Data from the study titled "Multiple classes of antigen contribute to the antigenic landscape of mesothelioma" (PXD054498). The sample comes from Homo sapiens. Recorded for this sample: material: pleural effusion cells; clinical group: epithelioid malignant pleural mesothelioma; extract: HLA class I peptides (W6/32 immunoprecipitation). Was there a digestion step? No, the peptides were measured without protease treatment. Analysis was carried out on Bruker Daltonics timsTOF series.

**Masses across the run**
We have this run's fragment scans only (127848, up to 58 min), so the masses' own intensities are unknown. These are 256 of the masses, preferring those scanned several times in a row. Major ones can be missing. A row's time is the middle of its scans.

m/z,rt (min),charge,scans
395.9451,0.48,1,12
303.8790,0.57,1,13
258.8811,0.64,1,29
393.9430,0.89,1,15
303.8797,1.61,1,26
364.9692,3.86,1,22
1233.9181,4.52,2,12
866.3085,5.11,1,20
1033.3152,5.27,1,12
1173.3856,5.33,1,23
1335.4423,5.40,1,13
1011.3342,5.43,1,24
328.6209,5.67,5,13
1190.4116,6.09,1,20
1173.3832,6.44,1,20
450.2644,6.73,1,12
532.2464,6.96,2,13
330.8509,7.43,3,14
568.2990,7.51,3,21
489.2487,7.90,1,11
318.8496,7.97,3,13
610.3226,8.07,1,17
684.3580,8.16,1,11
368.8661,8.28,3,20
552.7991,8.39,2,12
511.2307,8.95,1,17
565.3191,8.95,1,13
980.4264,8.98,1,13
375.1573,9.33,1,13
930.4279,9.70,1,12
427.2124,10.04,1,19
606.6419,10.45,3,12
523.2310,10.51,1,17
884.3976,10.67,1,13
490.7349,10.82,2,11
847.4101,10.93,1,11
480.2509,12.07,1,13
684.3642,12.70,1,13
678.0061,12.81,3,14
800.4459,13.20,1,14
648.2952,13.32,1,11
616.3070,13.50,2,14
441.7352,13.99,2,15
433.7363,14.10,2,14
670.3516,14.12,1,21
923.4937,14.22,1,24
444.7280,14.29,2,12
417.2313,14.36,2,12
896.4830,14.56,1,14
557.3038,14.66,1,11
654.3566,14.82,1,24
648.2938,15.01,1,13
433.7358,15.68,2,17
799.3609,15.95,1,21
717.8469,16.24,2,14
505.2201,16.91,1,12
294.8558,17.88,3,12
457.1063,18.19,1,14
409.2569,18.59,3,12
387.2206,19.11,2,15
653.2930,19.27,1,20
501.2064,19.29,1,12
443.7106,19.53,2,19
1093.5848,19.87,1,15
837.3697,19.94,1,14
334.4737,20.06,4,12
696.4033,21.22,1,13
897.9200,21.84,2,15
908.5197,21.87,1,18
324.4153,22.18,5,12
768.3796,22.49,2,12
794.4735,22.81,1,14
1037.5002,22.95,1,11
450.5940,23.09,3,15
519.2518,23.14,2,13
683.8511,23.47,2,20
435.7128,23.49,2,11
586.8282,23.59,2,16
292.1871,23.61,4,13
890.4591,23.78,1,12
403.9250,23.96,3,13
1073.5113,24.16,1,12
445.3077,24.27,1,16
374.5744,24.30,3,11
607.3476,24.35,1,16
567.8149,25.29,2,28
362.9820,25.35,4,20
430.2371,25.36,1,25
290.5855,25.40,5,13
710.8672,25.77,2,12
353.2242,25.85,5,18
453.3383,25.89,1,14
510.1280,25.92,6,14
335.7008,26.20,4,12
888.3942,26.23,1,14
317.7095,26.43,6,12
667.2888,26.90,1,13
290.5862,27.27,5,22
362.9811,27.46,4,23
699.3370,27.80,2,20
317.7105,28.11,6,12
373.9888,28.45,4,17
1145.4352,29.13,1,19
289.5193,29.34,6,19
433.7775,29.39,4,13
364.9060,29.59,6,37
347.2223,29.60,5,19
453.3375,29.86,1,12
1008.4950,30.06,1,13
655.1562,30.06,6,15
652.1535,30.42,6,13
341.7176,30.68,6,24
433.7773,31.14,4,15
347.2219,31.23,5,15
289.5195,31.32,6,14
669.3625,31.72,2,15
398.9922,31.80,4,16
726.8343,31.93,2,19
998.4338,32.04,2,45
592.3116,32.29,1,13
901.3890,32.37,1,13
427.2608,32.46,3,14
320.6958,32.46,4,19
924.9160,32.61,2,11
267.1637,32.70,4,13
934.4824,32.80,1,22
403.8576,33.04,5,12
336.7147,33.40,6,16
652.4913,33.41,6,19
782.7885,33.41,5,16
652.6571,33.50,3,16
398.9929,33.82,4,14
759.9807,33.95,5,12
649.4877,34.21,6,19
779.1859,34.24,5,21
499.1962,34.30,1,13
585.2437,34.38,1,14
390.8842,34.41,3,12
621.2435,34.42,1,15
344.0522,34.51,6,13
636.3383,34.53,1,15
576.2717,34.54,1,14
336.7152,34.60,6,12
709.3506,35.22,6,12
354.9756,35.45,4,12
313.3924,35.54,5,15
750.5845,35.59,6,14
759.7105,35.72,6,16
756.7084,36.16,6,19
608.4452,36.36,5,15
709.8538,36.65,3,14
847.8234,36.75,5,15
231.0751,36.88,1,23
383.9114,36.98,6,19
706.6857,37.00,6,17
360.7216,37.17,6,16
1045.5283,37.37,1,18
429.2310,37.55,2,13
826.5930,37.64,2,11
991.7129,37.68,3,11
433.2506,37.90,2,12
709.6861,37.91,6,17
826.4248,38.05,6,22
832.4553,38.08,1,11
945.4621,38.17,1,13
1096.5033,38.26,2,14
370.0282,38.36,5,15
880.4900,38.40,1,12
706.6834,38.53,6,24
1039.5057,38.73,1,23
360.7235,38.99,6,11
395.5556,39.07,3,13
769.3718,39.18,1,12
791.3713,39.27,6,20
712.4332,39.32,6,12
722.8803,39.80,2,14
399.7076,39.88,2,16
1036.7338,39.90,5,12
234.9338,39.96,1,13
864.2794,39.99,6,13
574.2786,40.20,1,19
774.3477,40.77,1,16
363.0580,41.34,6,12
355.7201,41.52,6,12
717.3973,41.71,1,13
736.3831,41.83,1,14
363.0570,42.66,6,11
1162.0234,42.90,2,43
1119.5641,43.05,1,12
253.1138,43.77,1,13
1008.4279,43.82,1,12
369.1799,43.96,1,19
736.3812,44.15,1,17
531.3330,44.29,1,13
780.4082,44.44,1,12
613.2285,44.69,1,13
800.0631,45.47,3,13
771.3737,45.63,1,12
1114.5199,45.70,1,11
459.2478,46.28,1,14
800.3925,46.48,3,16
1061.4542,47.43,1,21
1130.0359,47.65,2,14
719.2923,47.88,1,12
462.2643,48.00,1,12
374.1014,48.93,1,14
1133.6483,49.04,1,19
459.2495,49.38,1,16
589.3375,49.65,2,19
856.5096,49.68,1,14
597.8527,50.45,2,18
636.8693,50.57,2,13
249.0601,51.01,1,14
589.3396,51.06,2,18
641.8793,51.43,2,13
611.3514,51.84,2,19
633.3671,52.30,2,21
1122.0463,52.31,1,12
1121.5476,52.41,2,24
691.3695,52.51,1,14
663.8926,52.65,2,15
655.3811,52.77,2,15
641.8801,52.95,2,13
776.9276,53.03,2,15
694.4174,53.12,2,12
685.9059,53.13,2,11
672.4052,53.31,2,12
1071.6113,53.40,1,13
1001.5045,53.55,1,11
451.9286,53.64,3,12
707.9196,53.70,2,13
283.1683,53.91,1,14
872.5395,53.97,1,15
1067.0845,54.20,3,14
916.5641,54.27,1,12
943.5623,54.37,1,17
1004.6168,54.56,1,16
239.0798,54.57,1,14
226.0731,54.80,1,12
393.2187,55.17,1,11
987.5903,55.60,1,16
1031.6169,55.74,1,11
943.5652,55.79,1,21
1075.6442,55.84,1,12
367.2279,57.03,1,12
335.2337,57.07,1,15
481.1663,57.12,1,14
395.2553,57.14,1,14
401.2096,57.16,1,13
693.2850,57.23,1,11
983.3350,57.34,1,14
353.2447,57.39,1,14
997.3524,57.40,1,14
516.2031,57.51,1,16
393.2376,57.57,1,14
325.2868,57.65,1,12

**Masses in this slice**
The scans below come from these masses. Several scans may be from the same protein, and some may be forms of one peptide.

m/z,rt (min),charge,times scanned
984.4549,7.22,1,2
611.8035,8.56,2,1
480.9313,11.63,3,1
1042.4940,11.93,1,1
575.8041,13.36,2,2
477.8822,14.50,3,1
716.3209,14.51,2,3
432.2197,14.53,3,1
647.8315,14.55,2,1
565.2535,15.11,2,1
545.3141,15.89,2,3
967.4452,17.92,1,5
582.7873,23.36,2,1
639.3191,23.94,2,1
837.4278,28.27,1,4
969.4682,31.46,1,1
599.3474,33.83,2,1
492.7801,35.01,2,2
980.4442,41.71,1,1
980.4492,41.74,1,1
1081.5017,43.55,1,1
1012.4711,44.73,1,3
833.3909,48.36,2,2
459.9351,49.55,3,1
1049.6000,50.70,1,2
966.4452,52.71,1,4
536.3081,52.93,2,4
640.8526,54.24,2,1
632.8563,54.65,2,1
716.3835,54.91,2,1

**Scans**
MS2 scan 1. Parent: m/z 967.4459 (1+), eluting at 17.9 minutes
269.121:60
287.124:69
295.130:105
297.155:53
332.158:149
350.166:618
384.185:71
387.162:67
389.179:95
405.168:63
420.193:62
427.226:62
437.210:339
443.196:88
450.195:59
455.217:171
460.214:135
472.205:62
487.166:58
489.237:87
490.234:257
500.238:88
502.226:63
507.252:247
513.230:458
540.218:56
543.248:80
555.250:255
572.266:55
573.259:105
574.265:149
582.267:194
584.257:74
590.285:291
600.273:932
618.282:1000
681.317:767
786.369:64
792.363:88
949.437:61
Peak identities: 350.17 -> y3 +PAY | 513.23 -> y4 +Y | 584.26 -> y5 +A | 681.32 -> y6 +P | 384.19 -> b4 | 455.22 -> b5 +A | 618.28 -> b6 +Y | 786.37 -> b8 +PA | 332.16 -> y3-H2O | 437.21 -> b5-H2O | 600.27 -> b6-H2O | 427.23 -> a5 | 590.29 -> a6 | 949.44 -> precursor-H2O | 297.16 -> internal QPA | 460.21 -> internal QPAY | 500.24 -> internal PAYPA
Assignment: GTQPAYPAY
Estimated confidence: 0.99

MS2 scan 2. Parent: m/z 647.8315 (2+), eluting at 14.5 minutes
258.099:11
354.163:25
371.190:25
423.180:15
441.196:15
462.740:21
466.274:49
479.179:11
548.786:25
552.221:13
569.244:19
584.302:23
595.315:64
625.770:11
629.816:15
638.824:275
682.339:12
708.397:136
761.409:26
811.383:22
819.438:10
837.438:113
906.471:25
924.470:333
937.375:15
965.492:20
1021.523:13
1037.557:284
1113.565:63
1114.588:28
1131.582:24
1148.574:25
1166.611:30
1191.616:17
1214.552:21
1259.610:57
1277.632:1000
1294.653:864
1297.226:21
Peak identities: 466.27 -> y3 +KRY | 595.32 -> y4 +E | 708.40 -> y5 +I | 837.44 -> y6 +E | 924.47 -> y7 +S | 462.74 -> y7^2 | 1037.56 -> y8 +I | 371.19 -> b3 +QEI | 819.44 -> y6-H2O | 906.47 -> y7-H2O | 1148.57 -> y9-H2O | 354.16 -> b3-NH3 | 441.20 -> b4-NH3 | 682.34 -> b6-H2O | 811.38 -> b7-H2O | 548.79 -> b9-NH3^2 | 638.82 -> precursor-H2O^2 | 1294.65 -> precursor
Assignment: QEISEIEKRY
Estimated confidence: 0.99

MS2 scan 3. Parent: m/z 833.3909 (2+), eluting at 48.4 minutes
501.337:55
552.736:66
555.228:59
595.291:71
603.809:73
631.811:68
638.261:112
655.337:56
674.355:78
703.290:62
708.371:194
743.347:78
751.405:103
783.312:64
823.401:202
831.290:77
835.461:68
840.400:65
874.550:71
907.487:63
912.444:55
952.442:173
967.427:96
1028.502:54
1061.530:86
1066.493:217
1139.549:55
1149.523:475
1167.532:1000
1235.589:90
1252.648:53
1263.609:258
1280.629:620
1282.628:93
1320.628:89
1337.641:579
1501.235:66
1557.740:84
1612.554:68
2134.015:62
Peak identities: 595.29 -> b4 | 708.37 -> b5 +L | 823.40 -> b6 +D | 952.44 -> b7 +E | 1066.49 -> b8 +N | 1167.53 -> b9 +T | 1280.63 -> b10 +I | 1337.64 -> b11 +G | 1149.52 -> b9-H2O | 1263.61 -> b10-NH3 | 631.81 -> b10-H2O^2 | 1320.63 -> b11-NH3 | 1139.55 -> a9
Assignment: RYFQLDENTIGYF
Estimated confidence: 0.99

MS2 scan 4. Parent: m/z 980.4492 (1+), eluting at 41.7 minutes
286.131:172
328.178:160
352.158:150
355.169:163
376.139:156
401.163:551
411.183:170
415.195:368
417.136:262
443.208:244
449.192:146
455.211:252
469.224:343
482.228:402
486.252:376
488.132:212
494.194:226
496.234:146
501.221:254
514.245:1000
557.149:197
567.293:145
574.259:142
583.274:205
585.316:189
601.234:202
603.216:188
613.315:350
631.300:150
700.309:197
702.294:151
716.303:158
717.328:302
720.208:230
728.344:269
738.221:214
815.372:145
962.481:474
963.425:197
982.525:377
Peak identities: 401.16 -> b4 | 514.25 -> b5 +I | 613.32 -> b6 +V | 728.34 -> b7 +D | 815.37 -> b8 +S | 449.19 -> y4-H2O | 496.23 -> b5-H2O | 486.25 -> a5 | 585.32 -> a6 | 963.43 -> precursor-NH3 | 443.21 -> internal DIVD
Assignment: GEVDIVDSF
Estimated confidence: 0.99

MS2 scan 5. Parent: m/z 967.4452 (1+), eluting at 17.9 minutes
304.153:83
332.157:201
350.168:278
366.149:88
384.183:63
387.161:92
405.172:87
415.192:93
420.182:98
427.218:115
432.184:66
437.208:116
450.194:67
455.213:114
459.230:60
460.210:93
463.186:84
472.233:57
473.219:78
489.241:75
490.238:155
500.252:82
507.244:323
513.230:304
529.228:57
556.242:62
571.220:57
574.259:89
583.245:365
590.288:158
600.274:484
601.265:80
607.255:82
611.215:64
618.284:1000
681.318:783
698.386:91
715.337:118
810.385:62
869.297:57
Same precursor as scan 1 and at about the same time. Recurring here: that scan's b4, b6, y3, y4 and y6.
Peak identities: 350.17 -> y3 +PAY | 513.23 -> y4 +Y | 681.32 -> y6 +PA | 384.18 -> b4 | 618.28 -> b6 +AY | 715.34 -> b7 +P | 332.16 -> y3-H2O | 437.21 -> b5-H2O | 600.27 -> b6-H2O | 590.29 -> a6 | 460.21 -> internal QPAY | 500.25 -> internal PAYPA
Assignment: GTQPAYPAY
Estimated confidence: 0.99

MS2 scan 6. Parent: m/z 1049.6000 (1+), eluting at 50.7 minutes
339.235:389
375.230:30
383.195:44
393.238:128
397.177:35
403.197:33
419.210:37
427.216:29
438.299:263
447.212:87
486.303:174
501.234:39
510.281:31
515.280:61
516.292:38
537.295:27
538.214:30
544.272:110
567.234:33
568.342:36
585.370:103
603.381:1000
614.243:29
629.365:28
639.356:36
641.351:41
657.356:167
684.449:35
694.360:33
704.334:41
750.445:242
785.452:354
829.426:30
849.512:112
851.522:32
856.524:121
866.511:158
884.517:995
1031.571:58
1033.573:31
Peak identities: 393.24 -> y3 +KVF | 603.38 -> y5 +PL | 750.45 -> y6 +F | 849.51 -> y7 +V | 447.21 -> b4 | 544.27 -> b5 +P | 657.36 -> b6 +L | 785.45 -> b7 +K | 884.52 -> b8 +V | 375.23 -> y3-H2O | 639.36 -> b6-H2O | 866.51 -> b8-H2O | 629.37 -> a6 | 856.52 -> a8 | 1031.57 -> precursor-H2O | 339.24 -> internal PLK | 438.30 -> internal PLKV | 486.30 -> internal FPLK
Assignment: AEVFPLKVF
Estimated confidence: 0.99

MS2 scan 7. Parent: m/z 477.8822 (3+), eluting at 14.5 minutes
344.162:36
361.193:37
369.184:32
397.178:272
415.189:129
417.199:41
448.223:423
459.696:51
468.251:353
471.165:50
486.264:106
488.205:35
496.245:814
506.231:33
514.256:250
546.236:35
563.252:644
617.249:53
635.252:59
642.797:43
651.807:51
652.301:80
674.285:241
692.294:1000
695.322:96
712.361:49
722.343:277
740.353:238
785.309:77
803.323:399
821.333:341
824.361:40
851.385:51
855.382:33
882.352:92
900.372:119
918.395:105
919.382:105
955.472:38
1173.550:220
Peak identities: 361.19 -> y2 +RW | 448.22 -> y3 +S | 563.25 -> y4 +D | 692.29 -> y5 +E | 821.33 -> y6 +E | 918.40 -> y7 +P | 459.70 -> y7^2 | 1173.55 -> y9 +RV | 651.81 -> y10^2 +E | 415.19 -> b3 +EER | 514.26 -> b4 +V | 740.35 -> b6 +PE | 344.16 -> y2-NH3 | 674.29 -> y5-H2O | 803.32 -> y6-H2O | 900.37 -> y7-H2O | 642.80 -> y10-H2O^2 | 397.18 -> b3-H2O | 496.25 -> b4-H2O | 722.34 -> b6-H2O | 851.39 -> b7-H2O | 486.26 -> a4 | 712.36 -> a6 | 471.17 -> internal PEED | 488.21 -> internal EDSR | 652.30 -> y10^2 iso1
Assignment: EERVPEEDSRW
Estimated confidence: 0.99

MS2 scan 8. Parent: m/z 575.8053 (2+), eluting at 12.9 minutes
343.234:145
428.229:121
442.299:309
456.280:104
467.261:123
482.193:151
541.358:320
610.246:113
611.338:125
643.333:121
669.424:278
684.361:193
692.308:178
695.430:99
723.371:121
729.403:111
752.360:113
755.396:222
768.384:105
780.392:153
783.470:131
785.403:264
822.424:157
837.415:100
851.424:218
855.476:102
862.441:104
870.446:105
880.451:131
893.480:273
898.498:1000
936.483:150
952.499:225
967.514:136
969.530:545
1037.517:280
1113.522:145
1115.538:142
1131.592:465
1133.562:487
Peak identities: 482.19 -> y4 | 610.25 -> y5 +Q | 936.48 -> y8 +KVV | 1037.52 -> y9 +T | 343.23 -> b3 +LTK | 442.30 -> b4 +V | 541.36 -> b5 +V | 669.42 -> b6 +Q | 783.47 -> b7 +N | 898.50 -> b8 +D | 969.53 -> b9 +A | 952.50 -> b9-NH3
Assignment: LTKVVQNDAY
Estimated confidence: 0.99

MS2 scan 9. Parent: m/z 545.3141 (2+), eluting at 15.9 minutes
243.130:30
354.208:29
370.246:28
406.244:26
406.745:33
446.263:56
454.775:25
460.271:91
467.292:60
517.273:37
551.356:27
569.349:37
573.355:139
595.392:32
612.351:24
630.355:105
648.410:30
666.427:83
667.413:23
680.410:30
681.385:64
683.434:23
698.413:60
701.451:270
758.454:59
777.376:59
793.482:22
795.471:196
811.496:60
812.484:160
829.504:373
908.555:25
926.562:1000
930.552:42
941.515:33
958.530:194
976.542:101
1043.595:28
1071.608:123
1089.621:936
Peak identities: 460.27 -> y4 | 573.36 -> y5 +I | 701.45 -> y6 +K | 926.56 -> y8 +PQ | 517.27 -> b4 | 630.36 -> b5 +I | 758.45 -> b6 +K | 958.53 -> b8 +AE | 243.13 -> y2-H2O | 683.43 -> y6-H2O | 908.56 -> y8-H2O | 454.78 -> y8-H2O^2 | 612.35 -> b5-H2O | 406.24 -> b7-H2O^2 | 941.52 -> b8-NH3 | 1089.62 -> precursor | 354.21 -> internal PQK | 370.25 -> internal QKI | 467.29 -> internal PQKI | 595.39 -> internal PQKIK | 666.43 -> internal PQKIKA
Assignment: YPQKIKAEL
Estimated confidence: 0.99

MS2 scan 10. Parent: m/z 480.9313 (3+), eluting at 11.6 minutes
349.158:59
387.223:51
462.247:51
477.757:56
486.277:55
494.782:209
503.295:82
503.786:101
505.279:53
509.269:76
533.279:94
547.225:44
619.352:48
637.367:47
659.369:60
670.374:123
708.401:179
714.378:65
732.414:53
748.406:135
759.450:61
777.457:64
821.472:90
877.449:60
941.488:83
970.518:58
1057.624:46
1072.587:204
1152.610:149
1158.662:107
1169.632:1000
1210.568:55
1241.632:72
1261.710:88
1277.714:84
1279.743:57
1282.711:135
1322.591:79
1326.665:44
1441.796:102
Peak identities: 509.27 -> y4 | 637.37 -> y5 +K | 708.40 -> y6 +A | 821.47 -> y7 +L | 1072.59 -> y9 +NH | 1169.63 -> y10 +P | 1282.71 -> y11 +L | 670.37 -> y12^2 +G | 1152.61 -> y10-NH3 | 349.16 -> internal PNH | 462.25 -> internal LPNH | 533.28 -> internal PNHLA
Assignment: TGLPNHLAKAKQY
Estimated confidence: 0.99

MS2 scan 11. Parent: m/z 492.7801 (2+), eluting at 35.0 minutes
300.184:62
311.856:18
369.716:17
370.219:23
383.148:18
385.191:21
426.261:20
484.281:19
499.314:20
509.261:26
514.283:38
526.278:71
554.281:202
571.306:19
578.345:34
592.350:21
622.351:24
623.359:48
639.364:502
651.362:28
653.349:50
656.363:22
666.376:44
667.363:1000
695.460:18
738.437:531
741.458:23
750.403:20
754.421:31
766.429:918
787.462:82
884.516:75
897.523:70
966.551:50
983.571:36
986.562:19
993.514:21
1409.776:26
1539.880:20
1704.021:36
Peak identities: nothing assigned
Assignment: not identified

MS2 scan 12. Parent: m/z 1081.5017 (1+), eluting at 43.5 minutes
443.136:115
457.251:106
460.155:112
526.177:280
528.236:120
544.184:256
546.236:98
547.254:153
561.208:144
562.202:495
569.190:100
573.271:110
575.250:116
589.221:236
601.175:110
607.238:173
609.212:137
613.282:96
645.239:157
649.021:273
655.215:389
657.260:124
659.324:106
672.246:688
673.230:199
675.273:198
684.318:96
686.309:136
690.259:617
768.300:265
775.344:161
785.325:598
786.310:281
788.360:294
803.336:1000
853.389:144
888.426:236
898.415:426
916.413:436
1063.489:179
Peak identities: 460.16 -> b4 | 561.21 -> b5 +T | 690.26 -> b6 +E | 803.34 -> b7 +L | 916.41 -> b8 +L | 443.14 -> b4-NH3 | 544.18 -> b5-NH3 | 672.25 -> b6-H2O | 673.23 -> b6-NH3 | 785.33 -> b7-H2O | 786.31 -> b7-NH3 | 898.42 -> b8-H2O | 775.34 -> a7 | 888.43 -> a8 | 1063.49 -> precursor-H2O
Assignment: QESDTELLF
Estimated confidence: 0.99

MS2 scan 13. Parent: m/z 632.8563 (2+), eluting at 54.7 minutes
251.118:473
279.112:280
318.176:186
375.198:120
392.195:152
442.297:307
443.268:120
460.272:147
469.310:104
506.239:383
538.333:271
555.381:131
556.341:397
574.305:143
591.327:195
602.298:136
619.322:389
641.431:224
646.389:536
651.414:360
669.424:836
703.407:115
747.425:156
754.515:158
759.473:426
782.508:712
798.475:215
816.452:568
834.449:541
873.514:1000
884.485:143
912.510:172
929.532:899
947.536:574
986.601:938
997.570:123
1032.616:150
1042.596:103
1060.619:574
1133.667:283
Peak identities: 318.18 -> y2 +LW | 646.39 -> y5 +KSI | 759.47 -> y6 +I | 873.51 -> y7 +N | 986.60 -> y8 +I | 1133.67 -> y9 +F | 279.11 -> b2 +MF | 392.20 -> b3 +I | 506.24 -> b4 +N | 619.32 -> b5 +I | 747.43 -> b6 +K | 834.45 -> b7 +S | 947.54 -> b8 +I | 1060.62 -> b9 +L | 602.30 -> b5-NH3 | 816.45 -> b7-H2O | 929.53 -> b8-H2O | 1042.60 -> b9-H2O | 251.12 -> a2 | 591.33 -> a5 | 1032.62 -> a9 | 375.20 -> internal FIN | 442.30 -> internal IKSI | 469.31 -> internal INIK
Assignment: MFINIKSILW
Estimated confidence: 0.99

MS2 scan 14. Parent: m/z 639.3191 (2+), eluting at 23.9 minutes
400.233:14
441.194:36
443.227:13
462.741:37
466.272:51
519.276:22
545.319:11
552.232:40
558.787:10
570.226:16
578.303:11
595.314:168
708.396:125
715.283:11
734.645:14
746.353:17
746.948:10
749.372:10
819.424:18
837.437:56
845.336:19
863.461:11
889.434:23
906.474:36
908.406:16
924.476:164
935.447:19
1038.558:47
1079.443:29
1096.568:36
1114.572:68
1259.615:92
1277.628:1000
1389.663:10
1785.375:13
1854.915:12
Against scan 2, this peptide measures about 17.02 Da lighter. Shared peaks include scan 2's y3, y4, y5, y6, y7 and y7^2.
Peak identities: 466.27 -> y3 +KRY | 595.31 -> y4 +E | 708.40 -> y5 +I | 837.44 -> y6 +E | 924.48 -> y7 +S | 462.74 -> y7^2 | 519.28 -> y8^2 +I | 441.19 -> b4 | 570.23 -> b5 +E | 1096.57 -> b9 | 819.42 -> y6-H2O | 906.47 -> y7-H2O | 552.23 -> b5-H2O | 1277.63 -> precursor
Assignment: [Gln->pyro-Glu]-QEISEIEKRY
Estimated confidence: 0.99

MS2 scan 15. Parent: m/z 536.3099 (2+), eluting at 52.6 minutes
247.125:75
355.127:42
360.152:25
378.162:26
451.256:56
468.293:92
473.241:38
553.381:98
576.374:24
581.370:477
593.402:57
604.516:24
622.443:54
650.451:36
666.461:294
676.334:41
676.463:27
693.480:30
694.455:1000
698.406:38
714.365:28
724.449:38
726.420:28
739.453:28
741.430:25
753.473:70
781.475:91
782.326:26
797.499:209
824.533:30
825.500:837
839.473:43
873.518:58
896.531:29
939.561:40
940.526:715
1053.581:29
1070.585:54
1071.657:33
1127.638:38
Peak identities: 247.13 -> y2 +DL | 378.16 -> y3 +M | 873.52 -> y7 | 468.29 -> b4 | 581.37 -> b5 +I | 694.46 -> b6 +L | 825.50 -> b7 +M | 940.53 -> b8 +D | 360.15 -> y3-H2O | 473.24 -> y4-H2O | 451.26 -> b4-NH3 | 676.46 -> b6-H2O | 553.38 -> a5 | 666.46 -> a6 | 797.50 -> a7 | 593.40 -> internal PRLIL | 724.45 -> internal PRLILM
Assignment: TPRLILMDL
Estimated confidence: 0.99

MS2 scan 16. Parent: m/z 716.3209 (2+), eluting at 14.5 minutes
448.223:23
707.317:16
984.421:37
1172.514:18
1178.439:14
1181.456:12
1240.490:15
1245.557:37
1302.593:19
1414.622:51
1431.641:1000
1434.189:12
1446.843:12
Peak identities: 448.22 -> y3 +SRW | 1302.59 -> y10 | 984.42 -> b8 | 707.32 -> precursor-H2O^2 | 1431.64 -> precursor
Assignment: EERVPEEDSRW
Estimated confidence: 0.60

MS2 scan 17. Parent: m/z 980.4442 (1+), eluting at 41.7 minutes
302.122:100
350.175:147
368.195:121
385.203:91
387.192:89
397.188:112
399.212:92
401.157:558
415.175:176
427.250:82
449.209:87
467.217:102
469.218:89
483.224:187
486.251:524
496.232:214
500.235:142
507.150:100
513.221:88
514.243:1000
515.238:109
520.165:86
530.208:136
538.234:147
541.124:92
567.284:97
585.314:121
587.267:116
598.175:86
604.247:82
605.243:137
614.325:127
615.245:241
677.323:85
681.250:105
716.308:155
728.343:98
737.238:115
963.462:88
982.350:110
Same precursor as scan 4 and at about the same time. The peaks in common include that scan's b4, b5 and b7.
Peak identities: 467.22 -> y4 | 401.16 -> b4 | 514.24 -> b5 +I | 728.34 -> b7 +VD | 449.21 -> y4-H2O | 677.32 -> y6-H2O | 496.23 -> b5-H2O | 486.25 -> a5 | 963.46 -> precursor-NH3 | 427.25 -> internal VDIV | 515.24 -> b5 iso1
Assignment: GEVDIVDSF
Estimated confidence: 0.90

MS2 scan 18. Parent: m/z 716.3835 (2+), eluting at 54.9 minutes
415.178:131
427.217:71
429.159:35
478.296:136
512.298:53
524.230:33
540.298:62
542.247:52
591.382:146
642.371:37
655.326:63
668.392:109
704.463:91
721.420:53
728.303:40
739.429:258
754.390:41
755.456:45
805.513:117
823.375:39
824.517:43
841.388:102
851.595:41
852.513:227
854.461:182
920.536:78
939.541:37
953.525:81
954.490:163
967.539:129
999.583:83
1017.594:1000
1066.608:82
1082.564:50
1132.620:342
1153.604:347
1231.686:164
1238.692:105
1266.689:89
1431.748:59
Peak identities: 478.30 -> y4 | 591.38 -> y5 +L | 704.46 -> y6 +I | 805.51 -> y7 +T | 920.54 -> y8 +D | 1017.59 -> y9 +P | 1132.62 -> y10 +D | 1231.69 -> y11 +V | 415.18 -> b4 | 728.30 -> b7 +PDT | 841.39 -> b8 +I | 1082.56 -> b10 +LK | 1153.60 -> b11 +A | 1266.69 -> b12 +L | 999.58 -> y9-H2O | 823.38 -> b8-H2O | 1238.69 -> a12 | 1431.75 -> precursor | 427.22 -> internal PDTI | 429.16 -> internal DPDT | 540.30 -> internal PDTIL | 668.39 -> internal PDTILK
Assignment: AEVDPDTILKALF
Estimated confidence: 0.99

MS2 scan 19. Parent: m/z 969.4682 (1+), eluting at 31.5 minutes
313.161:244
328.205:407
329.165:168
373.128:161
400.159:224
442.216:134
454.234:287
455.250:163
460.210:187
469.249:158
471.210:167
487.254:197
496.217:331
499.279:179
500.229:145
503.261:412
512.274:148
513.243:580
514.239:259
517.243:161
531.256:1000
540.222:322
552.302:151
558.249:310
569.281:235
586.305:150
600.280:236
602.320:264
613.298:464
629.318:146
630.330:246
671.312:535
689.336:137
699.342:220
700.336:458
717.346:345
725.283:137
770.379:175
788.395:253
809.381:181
Peak identities: 552.30 -> y5 | 531.26 -> b5 | 630.33 -> b6 +V | 717.35 -> b7 +S | 788.40 -> b8 +A | 400.16 -> b4-H2O | 513.24 -> b5-H2O | 514.24 -> b5-NH3 | 613.30 -> b6-NH3 | 699.34 -> b7-H2O | 700.34 -> b7-NH3 | 770.38 -> b8-H2O | 503.26 -> a5
Assignment: AMTNLVSAY
Estimated confidence: 0.95

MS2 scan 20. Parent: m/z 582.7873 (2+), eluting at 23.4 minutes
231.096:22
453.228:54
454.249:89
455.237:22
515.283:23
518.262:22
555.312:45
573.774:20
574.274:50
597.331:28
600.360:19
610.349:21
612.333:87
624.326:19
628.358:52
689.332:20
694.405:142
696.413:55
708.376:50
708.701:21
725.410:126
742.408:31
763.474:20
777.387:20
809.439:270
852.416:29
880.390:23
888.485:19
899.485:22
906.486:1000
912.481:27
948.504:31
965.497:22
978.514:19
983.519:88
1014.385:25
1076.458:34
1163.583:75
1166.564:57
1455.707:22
Peak identities: 453.23 -> y4 | 694.41 -> y6 +LK | 809.44 -> y7 +D | 906.49 -> y8 +P | 518.26 -> y9^2 +E | 983.52 -> b9 | 888.49 -> y8-H2O | 852.42 -> b8-H2O | 965.50 -> b9-H2O | 231.10 -> a2 | 573.77 -> precursor-H2O^2 | 574.27 -> precursor-NH3^2 | 555.31 -> internal PDLKT | 612.33 -> internal PDLKTG
Assignment: EEPDLKTGLY
Estimated confidence: 0.99

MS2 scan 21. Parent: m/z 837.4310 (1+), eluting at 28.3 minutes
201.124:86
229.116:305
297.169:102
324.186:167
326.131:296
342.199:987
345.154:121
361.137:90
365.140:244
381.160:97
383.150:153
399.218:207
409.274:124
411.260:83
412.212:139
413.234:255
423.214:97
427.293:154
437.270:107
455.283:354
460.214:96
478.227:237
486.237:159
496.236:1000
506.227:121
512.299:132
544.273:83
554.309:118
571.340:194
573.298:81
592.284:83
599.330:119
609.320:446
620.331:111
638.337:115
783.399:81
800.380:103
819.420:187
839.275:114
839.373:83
Peak identities: 326.13 -> y3 +SGY | 383.15 -> y4 +G | 496.24 -> y5 +I | 609.32 -> y6 +L | 229.12 -> b2 +EV | 342.20 -> b3 +L | 455.28 -> b4 +I | 512.30 -> b5 +G | 599.33 -> b6 +S | 365.14 -> y4-H2O | 478.23 -> y5-H2O | 437.27 -> b4-H2O | 638.34 -> b7-H2O | 201.12 -> a2 | 427.29 -> a4 | 571.34 -> a6 | 819.42 -> precursor-H2O
Assignment: EVLIGSGY
Estimated confidence: 0.99

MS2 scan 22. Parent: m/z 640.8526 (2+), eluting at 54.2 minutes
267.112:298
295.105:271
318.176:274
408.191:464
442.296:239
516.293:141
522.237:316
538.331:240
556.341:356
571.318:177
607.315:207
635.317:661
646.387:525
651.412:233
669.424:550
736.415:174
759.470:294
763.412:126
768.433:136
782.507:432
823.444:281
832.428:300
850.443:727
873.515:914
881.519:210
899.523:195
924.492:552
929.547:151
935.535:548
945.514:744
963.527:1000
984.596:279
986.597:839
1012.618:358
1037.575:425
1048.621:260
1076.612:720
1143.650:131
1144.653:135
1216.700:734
Relative to scan 13, this peptide measures about 15.99 Da heavier. Shared peaks include scan 13's y2, y5, y6, y7 and y8. Moved by the same mass: that scan's b3 to 408.19, b4 to 522.24, b5 to 635.32, b6 to 763.41, b7 to 850.44.
Peak identities: 318.18 -> y2 +LW | 646.39 -> y5 +KSI | 759.47 -> y6 +I | 873.52 -> y7 +N | 986.60 -> y8 +I | 408.19 -> b3 +M[Oxidation]FI | 522.24 -> b4 +N | 635.32 -> b5 +I | 763.41 -> b6 +K | 850.44 -> b7 +S | 963.53 -> b8 +I | 1076.61 -> b9 +L | 571.32 -> b5-CH4SO | 832.43 -> b7-H2O | 899.52 -> b8-CH4SO | 945.51 -> b8-H2O | 1012.62 -> b9-CH4SO | 267.11 -> a2 | 607.32 -> a5 | 935.54 -> a8 | 1048.62 -> a9 | 442.30 -> internal IKSI
Assignment: M[Oxidation]FINIKSILW
Estimated confidence: 0.99

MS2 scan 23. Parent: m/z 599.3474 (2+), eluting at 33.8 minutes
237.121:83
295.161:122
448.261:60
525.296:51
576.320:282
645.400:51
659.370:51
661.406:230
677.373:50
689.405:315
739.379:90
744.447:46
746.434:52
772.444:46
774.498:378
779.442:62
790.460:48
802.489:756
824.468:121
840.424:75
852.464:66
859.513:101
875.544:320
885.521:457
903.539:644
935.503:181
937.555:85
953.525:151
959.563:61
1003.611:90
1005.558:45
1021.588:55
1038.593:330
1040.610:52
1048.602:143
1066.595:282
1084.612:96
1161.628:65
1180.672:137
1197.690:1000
Peak identities: 295.16 -> y2 +YI | 448.26 -> b3 +RYK | 576.32 -> b4 +Q | 689.41 -> b5 +L | 802.49 -> b6 +L | 903.54 -> b7 +T | 1066.60 -> b8 +Y | 885.52 -> b7-H2O | 1048.60 -> b8-H2O | 525.30 -> b8-NH3^2 | 661.41 -> a5 | 774.50 -> a6 | 875.54 -> a7 | 1038.59 -> a8 | 1197.69 -> precursor
Assignment: RYKQLLTYI
Estimated confidence: 0.99

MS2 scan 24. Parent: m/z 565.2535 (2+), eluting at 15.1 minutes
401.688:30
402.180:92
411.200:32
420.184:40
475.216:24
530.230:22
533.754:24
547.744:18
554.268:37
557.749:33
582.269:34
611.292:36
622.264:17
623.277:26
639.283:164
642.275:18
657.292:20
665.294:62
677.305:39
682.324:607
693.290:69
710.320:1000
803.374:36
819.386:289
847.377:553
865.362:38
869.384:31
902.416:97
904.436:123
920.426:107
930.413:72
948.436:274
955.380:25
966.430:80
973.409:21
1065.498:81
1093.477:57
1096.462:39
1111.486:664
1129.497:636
Peak identities: 420.18 -> y3 +HTY | 639.28 -> b5 | 710.32 -> b6 +A | 847.38 -> b7 +H | 402.18 -> y3-H2O | 530.23 -> y5-H2O | 677.31 -> y6-H2O | 955.38 -> y8-H2O | 693.29 -> b6-NH3 | 930.41 -> b8-H2O | 611.29 -> a5 | 682.32 -> a6 | 819.39 -> a7 | 1129.50 -> precursor
Assignment: RDYFGAHTY
Estimated confidence: 0.99

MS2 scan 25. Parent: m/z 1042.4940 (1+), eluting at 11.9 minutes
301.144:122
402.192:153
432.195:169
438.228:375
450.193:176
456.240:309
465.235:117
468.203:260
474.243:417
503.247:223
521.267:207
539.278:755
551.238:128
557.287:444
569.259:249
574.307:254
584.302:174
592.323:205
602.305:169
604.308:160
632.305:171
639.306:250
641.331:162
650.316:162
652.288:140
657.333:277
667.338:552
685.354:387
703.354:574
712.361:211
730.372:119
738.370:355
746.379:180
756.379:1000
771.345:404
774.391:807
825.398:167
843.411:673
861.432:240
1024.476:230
Peak identities: 468.20 -> y4 | 771.35 -> y7 +TTT | 703.35 -> b7 | 774.39 -> b8 +A | 861.43 -> b9 +S | 450.19 -> y4-H2O | 551.24 -> y5-H2O | 652.29 -> y6-H2O | 456.24 -> b5-H2O | 557.29 -> b6-H2O | 756.38 -> b8-H2O | 843.41 -> b9-H2O | 1024.48 -> precursor-H2O | 301.14 -> internal TQA | 402.19 -> internal TTQA
Assignment: ATVTTTQASY
Estimated confidence: 0.99

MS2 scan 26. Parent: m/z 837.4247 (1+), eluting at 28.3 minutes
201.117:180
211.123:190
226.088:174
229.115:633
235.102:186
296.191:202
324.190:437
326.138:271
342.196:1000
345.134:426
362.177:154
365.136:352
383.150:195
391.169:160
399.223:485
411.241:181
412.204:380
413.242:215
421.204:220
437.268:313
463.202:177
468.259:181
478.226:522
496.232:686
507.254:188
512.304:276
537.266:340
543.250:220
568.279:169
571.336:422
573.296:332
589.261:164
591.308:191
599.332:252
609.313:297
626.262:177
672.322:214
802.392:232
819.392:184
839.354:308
Same precursor as scan 21 and at about the same time. Recurring here: scan 21's b2, b3, b5, b6, y4, y5 and y6.
Peak identities: 383.15 -> y4 | 496.23 -> y5 +I | 609.31 -> y6 +L | 229.12 -> b2 +EV | 342.20 -> b3 +L | 512.30 -> b5 +IG | 599.33 -> b6 +S | 365.14 -> y4-H2O | 478.23 -> y5-H2O | 591.31 -> y6-H2O | 437.27 -> b4-H2O | 201.12 -> a2 | 571.34 -> a6
Assignment: EVLIGSGY
Estimated confidence: 0.99

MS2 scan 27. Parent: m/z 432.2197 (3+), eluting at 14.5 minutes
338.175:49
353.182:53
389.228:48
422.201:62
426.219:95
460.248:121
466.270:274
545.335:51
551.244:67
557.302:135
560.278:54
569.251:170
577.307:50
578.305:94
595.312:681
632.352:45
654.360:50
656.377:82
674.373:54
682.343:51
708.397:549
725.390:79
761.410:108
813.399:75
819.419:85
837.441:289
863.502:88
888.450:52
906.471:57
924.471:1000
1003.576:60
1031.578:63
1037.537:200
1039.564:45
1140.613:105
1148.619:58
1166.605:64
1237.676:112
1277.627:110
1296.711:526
The same neutral mass as scan 2, at another charge and at about the same time. Shared peaks include that scan's y3, y4, y5, y6, y7 and y8.
Peak identities: 338.18 -> y2 +RY | 466.27 -> y3 +K | 595.31 -> y4 +E | 708.40 -> y5 +I | 837.44 -> y6 +E | 924.47 -> y7 +S | 1037.54 -> y8 +I | 1166.61 -> y9 +E | 557.30 -> b9^2 | 577.31 -> y4-H2O | 578.31 -> y4-NH3 | 819.42 -> y6-H2O | 906.47 -> y7-H2O | 1148.62 -> y9-H2O | 353.18 -> b3-H2O | 569.25 -> b5-H2O | 682.34 -> b6-H2O | 426.22 -> precursor-H2O^3
Assignment: QEISEIEKRY
Estimated confidence: 0.99

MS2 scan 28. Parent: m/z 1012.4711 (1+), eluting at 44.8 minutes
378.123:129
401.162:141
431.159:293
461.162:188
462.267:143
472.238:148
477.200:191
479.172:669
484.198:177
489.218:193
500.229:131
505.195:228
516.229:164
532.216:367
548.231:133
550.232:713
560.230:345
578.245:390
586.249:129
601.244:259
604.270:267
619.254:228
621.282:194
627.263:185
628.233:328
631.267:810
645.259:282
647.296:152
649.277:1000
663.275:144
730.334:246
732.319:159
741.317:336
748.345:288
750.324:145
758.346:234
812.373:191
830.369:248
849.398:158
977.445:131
Peak identities: 505.20 -> b4 | 663.28 -> b6 +GT | 645.26 -> b6-H2O | 758.35 -> b7-H2O | 830.37 -> b8-NH3
Assignment: NENFGTLAF
Estimated confidence: 0.90

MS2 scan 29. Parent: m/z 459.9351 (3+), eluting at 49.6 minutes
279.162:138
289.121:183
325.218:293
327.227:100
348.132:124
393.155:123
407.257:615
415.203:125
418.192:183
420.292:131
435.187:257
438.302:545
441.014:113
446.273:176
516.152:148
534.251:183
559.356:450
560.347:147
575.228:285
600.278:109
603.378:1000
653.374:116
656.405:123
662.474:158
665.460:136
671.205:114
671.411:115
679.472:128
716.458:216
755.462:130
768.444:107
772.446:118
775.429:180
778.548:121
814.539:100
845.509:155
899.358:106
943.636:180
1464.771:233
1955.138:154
Peak identities: 279.16 -> y2 +LF | 407.26 -> y3 +K | 603.38 -> y5 +PV | 716.46 -> y6 +I | 943.64 -> y8 +VK | 435.19 -> b4 | 534.25 -> b5 +V | 775.43 -> b7 +KI | 325.22 -> internal PVK | 438.30 -> internal VKIP | 446.27 -> internal AFVK
Assignment: SEAFVKIPVKLF
Estimated confidence: 0.99

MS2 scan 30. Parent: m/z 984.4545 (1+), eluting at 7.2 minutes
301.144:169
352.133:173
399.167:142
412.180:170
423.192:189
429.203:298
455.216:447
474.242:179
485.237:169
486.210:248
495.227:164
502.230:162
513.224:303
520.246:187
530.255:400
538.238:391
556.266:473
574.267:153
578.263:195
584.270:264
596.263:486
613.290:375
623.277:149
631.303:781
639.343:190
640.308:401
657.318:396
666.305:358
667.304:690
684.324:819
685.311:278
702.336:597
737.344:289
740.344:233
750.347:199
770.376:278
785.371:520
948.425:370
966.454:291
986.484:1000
Peak identities: 455.22 -> y4 | 556.27 -> y5 +T | 684.32 -> y6 +Q | 301.14 -> b3 +TQA | 429.20 -> b4 +Q | 530.26 -> b5 +T | 631.30 -> b6 +T | 702.34 -> b7 +A | 538.24 -> y5-H2O | 666.31 -> y6-H2O | 667.30 -> y6-NH3 | 737.34 -> y7-H2O | 412.18 -> b4-NH3 | 513.22 -> b5-NH3 | 613.29 -> b6-H2O | 685.31 -> b7-NH3 | 785.37 -> b8-H2O | 966.45 -> precursor-H2O
Assignment: TQAQTTATY
Estimated confidence: 0.99

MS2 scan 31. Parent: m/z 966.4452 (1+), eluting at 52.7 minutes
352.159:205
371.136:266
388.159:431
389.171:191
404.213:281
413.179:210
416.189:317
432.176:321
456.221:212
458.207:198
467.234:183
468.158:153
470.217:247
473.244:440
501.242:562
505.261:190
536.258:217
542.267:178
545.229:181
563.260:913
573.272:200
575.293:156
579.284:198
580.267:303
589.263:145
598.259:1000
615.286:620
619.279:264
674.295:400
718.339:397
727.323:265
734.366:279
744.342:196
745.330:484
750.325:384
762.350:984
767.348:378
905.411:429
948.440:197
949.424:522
Peak identities: 352.16 -> y2 +FW | 579.28 -> y4 +LN | 767.35 -> y6 +MG | 388.16 -> b4 | 501.24 -> b5 +L | 615.29 -> b6 +N | 762.35 -> b7 +F | 619.28 -> y5-NH3 | 750.33 -> y6-NH3 | 371.14 -> b4-NH3 | 598.26 -> b6-NH3 | 744.34 -> b7-H2O | 745.33 -> b7-NH3 | 473.24 -> a5 | 416.19 -> internal MGLN
Assignment: AQMGLNFW
Estimated confidence: 0.99

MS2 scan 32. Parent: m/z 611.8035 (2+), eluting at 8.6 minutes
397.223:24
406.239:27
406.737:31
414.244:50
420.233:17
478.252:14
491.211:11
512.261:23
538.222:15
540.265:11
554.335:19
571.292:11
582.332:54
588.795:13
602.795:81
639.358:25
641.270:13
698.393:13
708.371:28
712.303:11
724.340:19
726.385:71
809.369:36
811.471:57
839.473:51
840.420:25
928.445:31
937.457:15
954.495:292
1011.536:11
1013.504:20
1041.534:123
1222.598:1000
Peak identities: 641.27 -> y6 | 712.30 -> y7 +A | 809.37 -> y8 +P | 937.46 -> y9 +K | 414.24 -> b3 +REK | 582.33 -> b5 +PA | 639.36 -> b6 +G | 726.39 -> b7 +S | 839.47 -> b8 +I | 420.23 -> b8^2 | 954.50 -> b9 +D | 1041.53 -> b10 +S | 397.22 -> b3-NH3 | 708.37 -> b7-H2O | 512.26 -> b10-H2O^2 | 554.34 -> a5 | 698.39 -> a7 | 811.47 -> a8 | 602.80 -> precursor-H2O^2 | 1222.60 -> precursor
Assignment: REKPAGSIDSY
Estimated confidence: 0.99

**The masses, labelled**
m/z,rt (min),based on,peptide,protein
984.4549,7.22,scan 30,TQAQTTATY,EWSR1
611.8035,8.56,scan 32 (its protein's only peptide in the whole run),REKPAGSIDSY,KIAA0513 (rests on one peptide)
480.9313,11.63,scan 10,TGLPNHLAKAKQY,DTX3L
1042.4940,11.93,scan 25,ATVTTTQASY,EWSR1
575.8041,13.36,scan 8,LTKVVQNDAY,POLDIP3
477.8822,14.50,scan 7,EERVPEEDSRW,HEXIM1
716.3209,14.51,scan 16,EERVPEEDSRW (uncertain),"HEXIM1, if the peptide is right"
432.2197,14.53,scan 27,QEISEIEKRY,DTX3L
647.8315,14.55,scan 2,QEISEIEKRY,DTX3L
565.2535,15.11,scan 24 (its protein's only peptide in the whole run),RDYFGAHTY,PGD (rests on one peptide)
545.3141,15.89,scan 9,YPQKIKAEL,RIN2
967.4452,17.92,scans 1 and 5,GTQPAYPAY,EWSR1
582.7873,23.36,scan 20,EEPDLKTGLY,HEXIM1
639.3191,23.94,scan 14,[Gln->pyro-Glu]-QEISEIEKRY,DTX3L
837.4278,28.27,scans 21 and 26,EVLIGSGY,SRPK1
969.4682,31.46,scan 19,AMTNLVSAY,COPS2
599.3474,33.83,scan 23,RYKQLLTYI,COPS2
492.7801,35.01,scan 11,unknown,-
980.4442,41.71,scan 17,GEVDIVDSF,VCAN
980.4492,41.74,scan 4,GEVDIVDSF,VCAN
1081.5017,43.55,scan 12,QESDTELLF,VCAN
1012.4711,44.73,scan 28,NENFGTLAF,METAP2
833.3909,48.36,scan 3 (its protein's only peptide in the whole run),RYFQLDENTIGYF,PLEKHA1 (rests on one peptide)
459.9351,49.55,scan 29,SEAFVKIPVKLF,DTX3L
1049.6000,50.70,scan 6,AEVFPLKVF,TMEM35B
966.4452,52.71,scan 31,AQMGLNFW,RIN2
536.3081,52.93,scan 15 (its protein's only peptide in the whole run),TPRLILMDL,MSTO1 (rests on one peptide)
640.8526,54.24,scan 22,M[Oxidation]FINIKSILW,VCAN
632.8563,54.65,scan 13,MFINIKSILW,VCAN
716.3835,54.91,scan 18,AEVDPDTILKALF,POLDIP3

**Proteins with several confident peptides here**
- Scans 1, 5, 25 and 30: 3 peptides of RNA-binding protein EWS (EWSR1, Q01844). These scans cover residues 53-61, 103-112 and 119-127 of its 656 residues.
- Scans 2, 10, 14, 27 and 29: 3 peptides of E3 ubiquitin-protein ligase DTX3L (DTX3L, Q8TDB6). These scans cover residues 358-369, 394-403 and 493-505 of its 740 residues.
- Scans 4, 12, 13, 17 and 22: 3 peptides of Versican core protein (VCAN, P13611). These scans cover residues 1-10, 2245-2253 and 2434-2442 of its 3396 residues.
- Scans 7 and 20: 2 peptides of Protein HEXIM1 (HEXIM1, O94992). These scans cover residues 37-47 and 216-225 of its 359 residues. Scan 16 may belong here too.
- Scans 8 and 18: 2 peptides of Polymerase delta-interacting protein 3 (POLDIP3, Q9BY77). These scans cover residues 227-236 and 391-403 of its 421 residues.
- Scans 9 and 31: 2 peptides of Ras and Rab interactor 2 (RIN2, Q8WYP3). These scans cover residues 205-212 and 852-860 of its 895 residues.
- Scans 19 and 23: 2 peptides of COP9 signalosome complex subunit 2 (COPS2, P61201). These scans cover residues 91-99 and 310-318 of its 443 residues.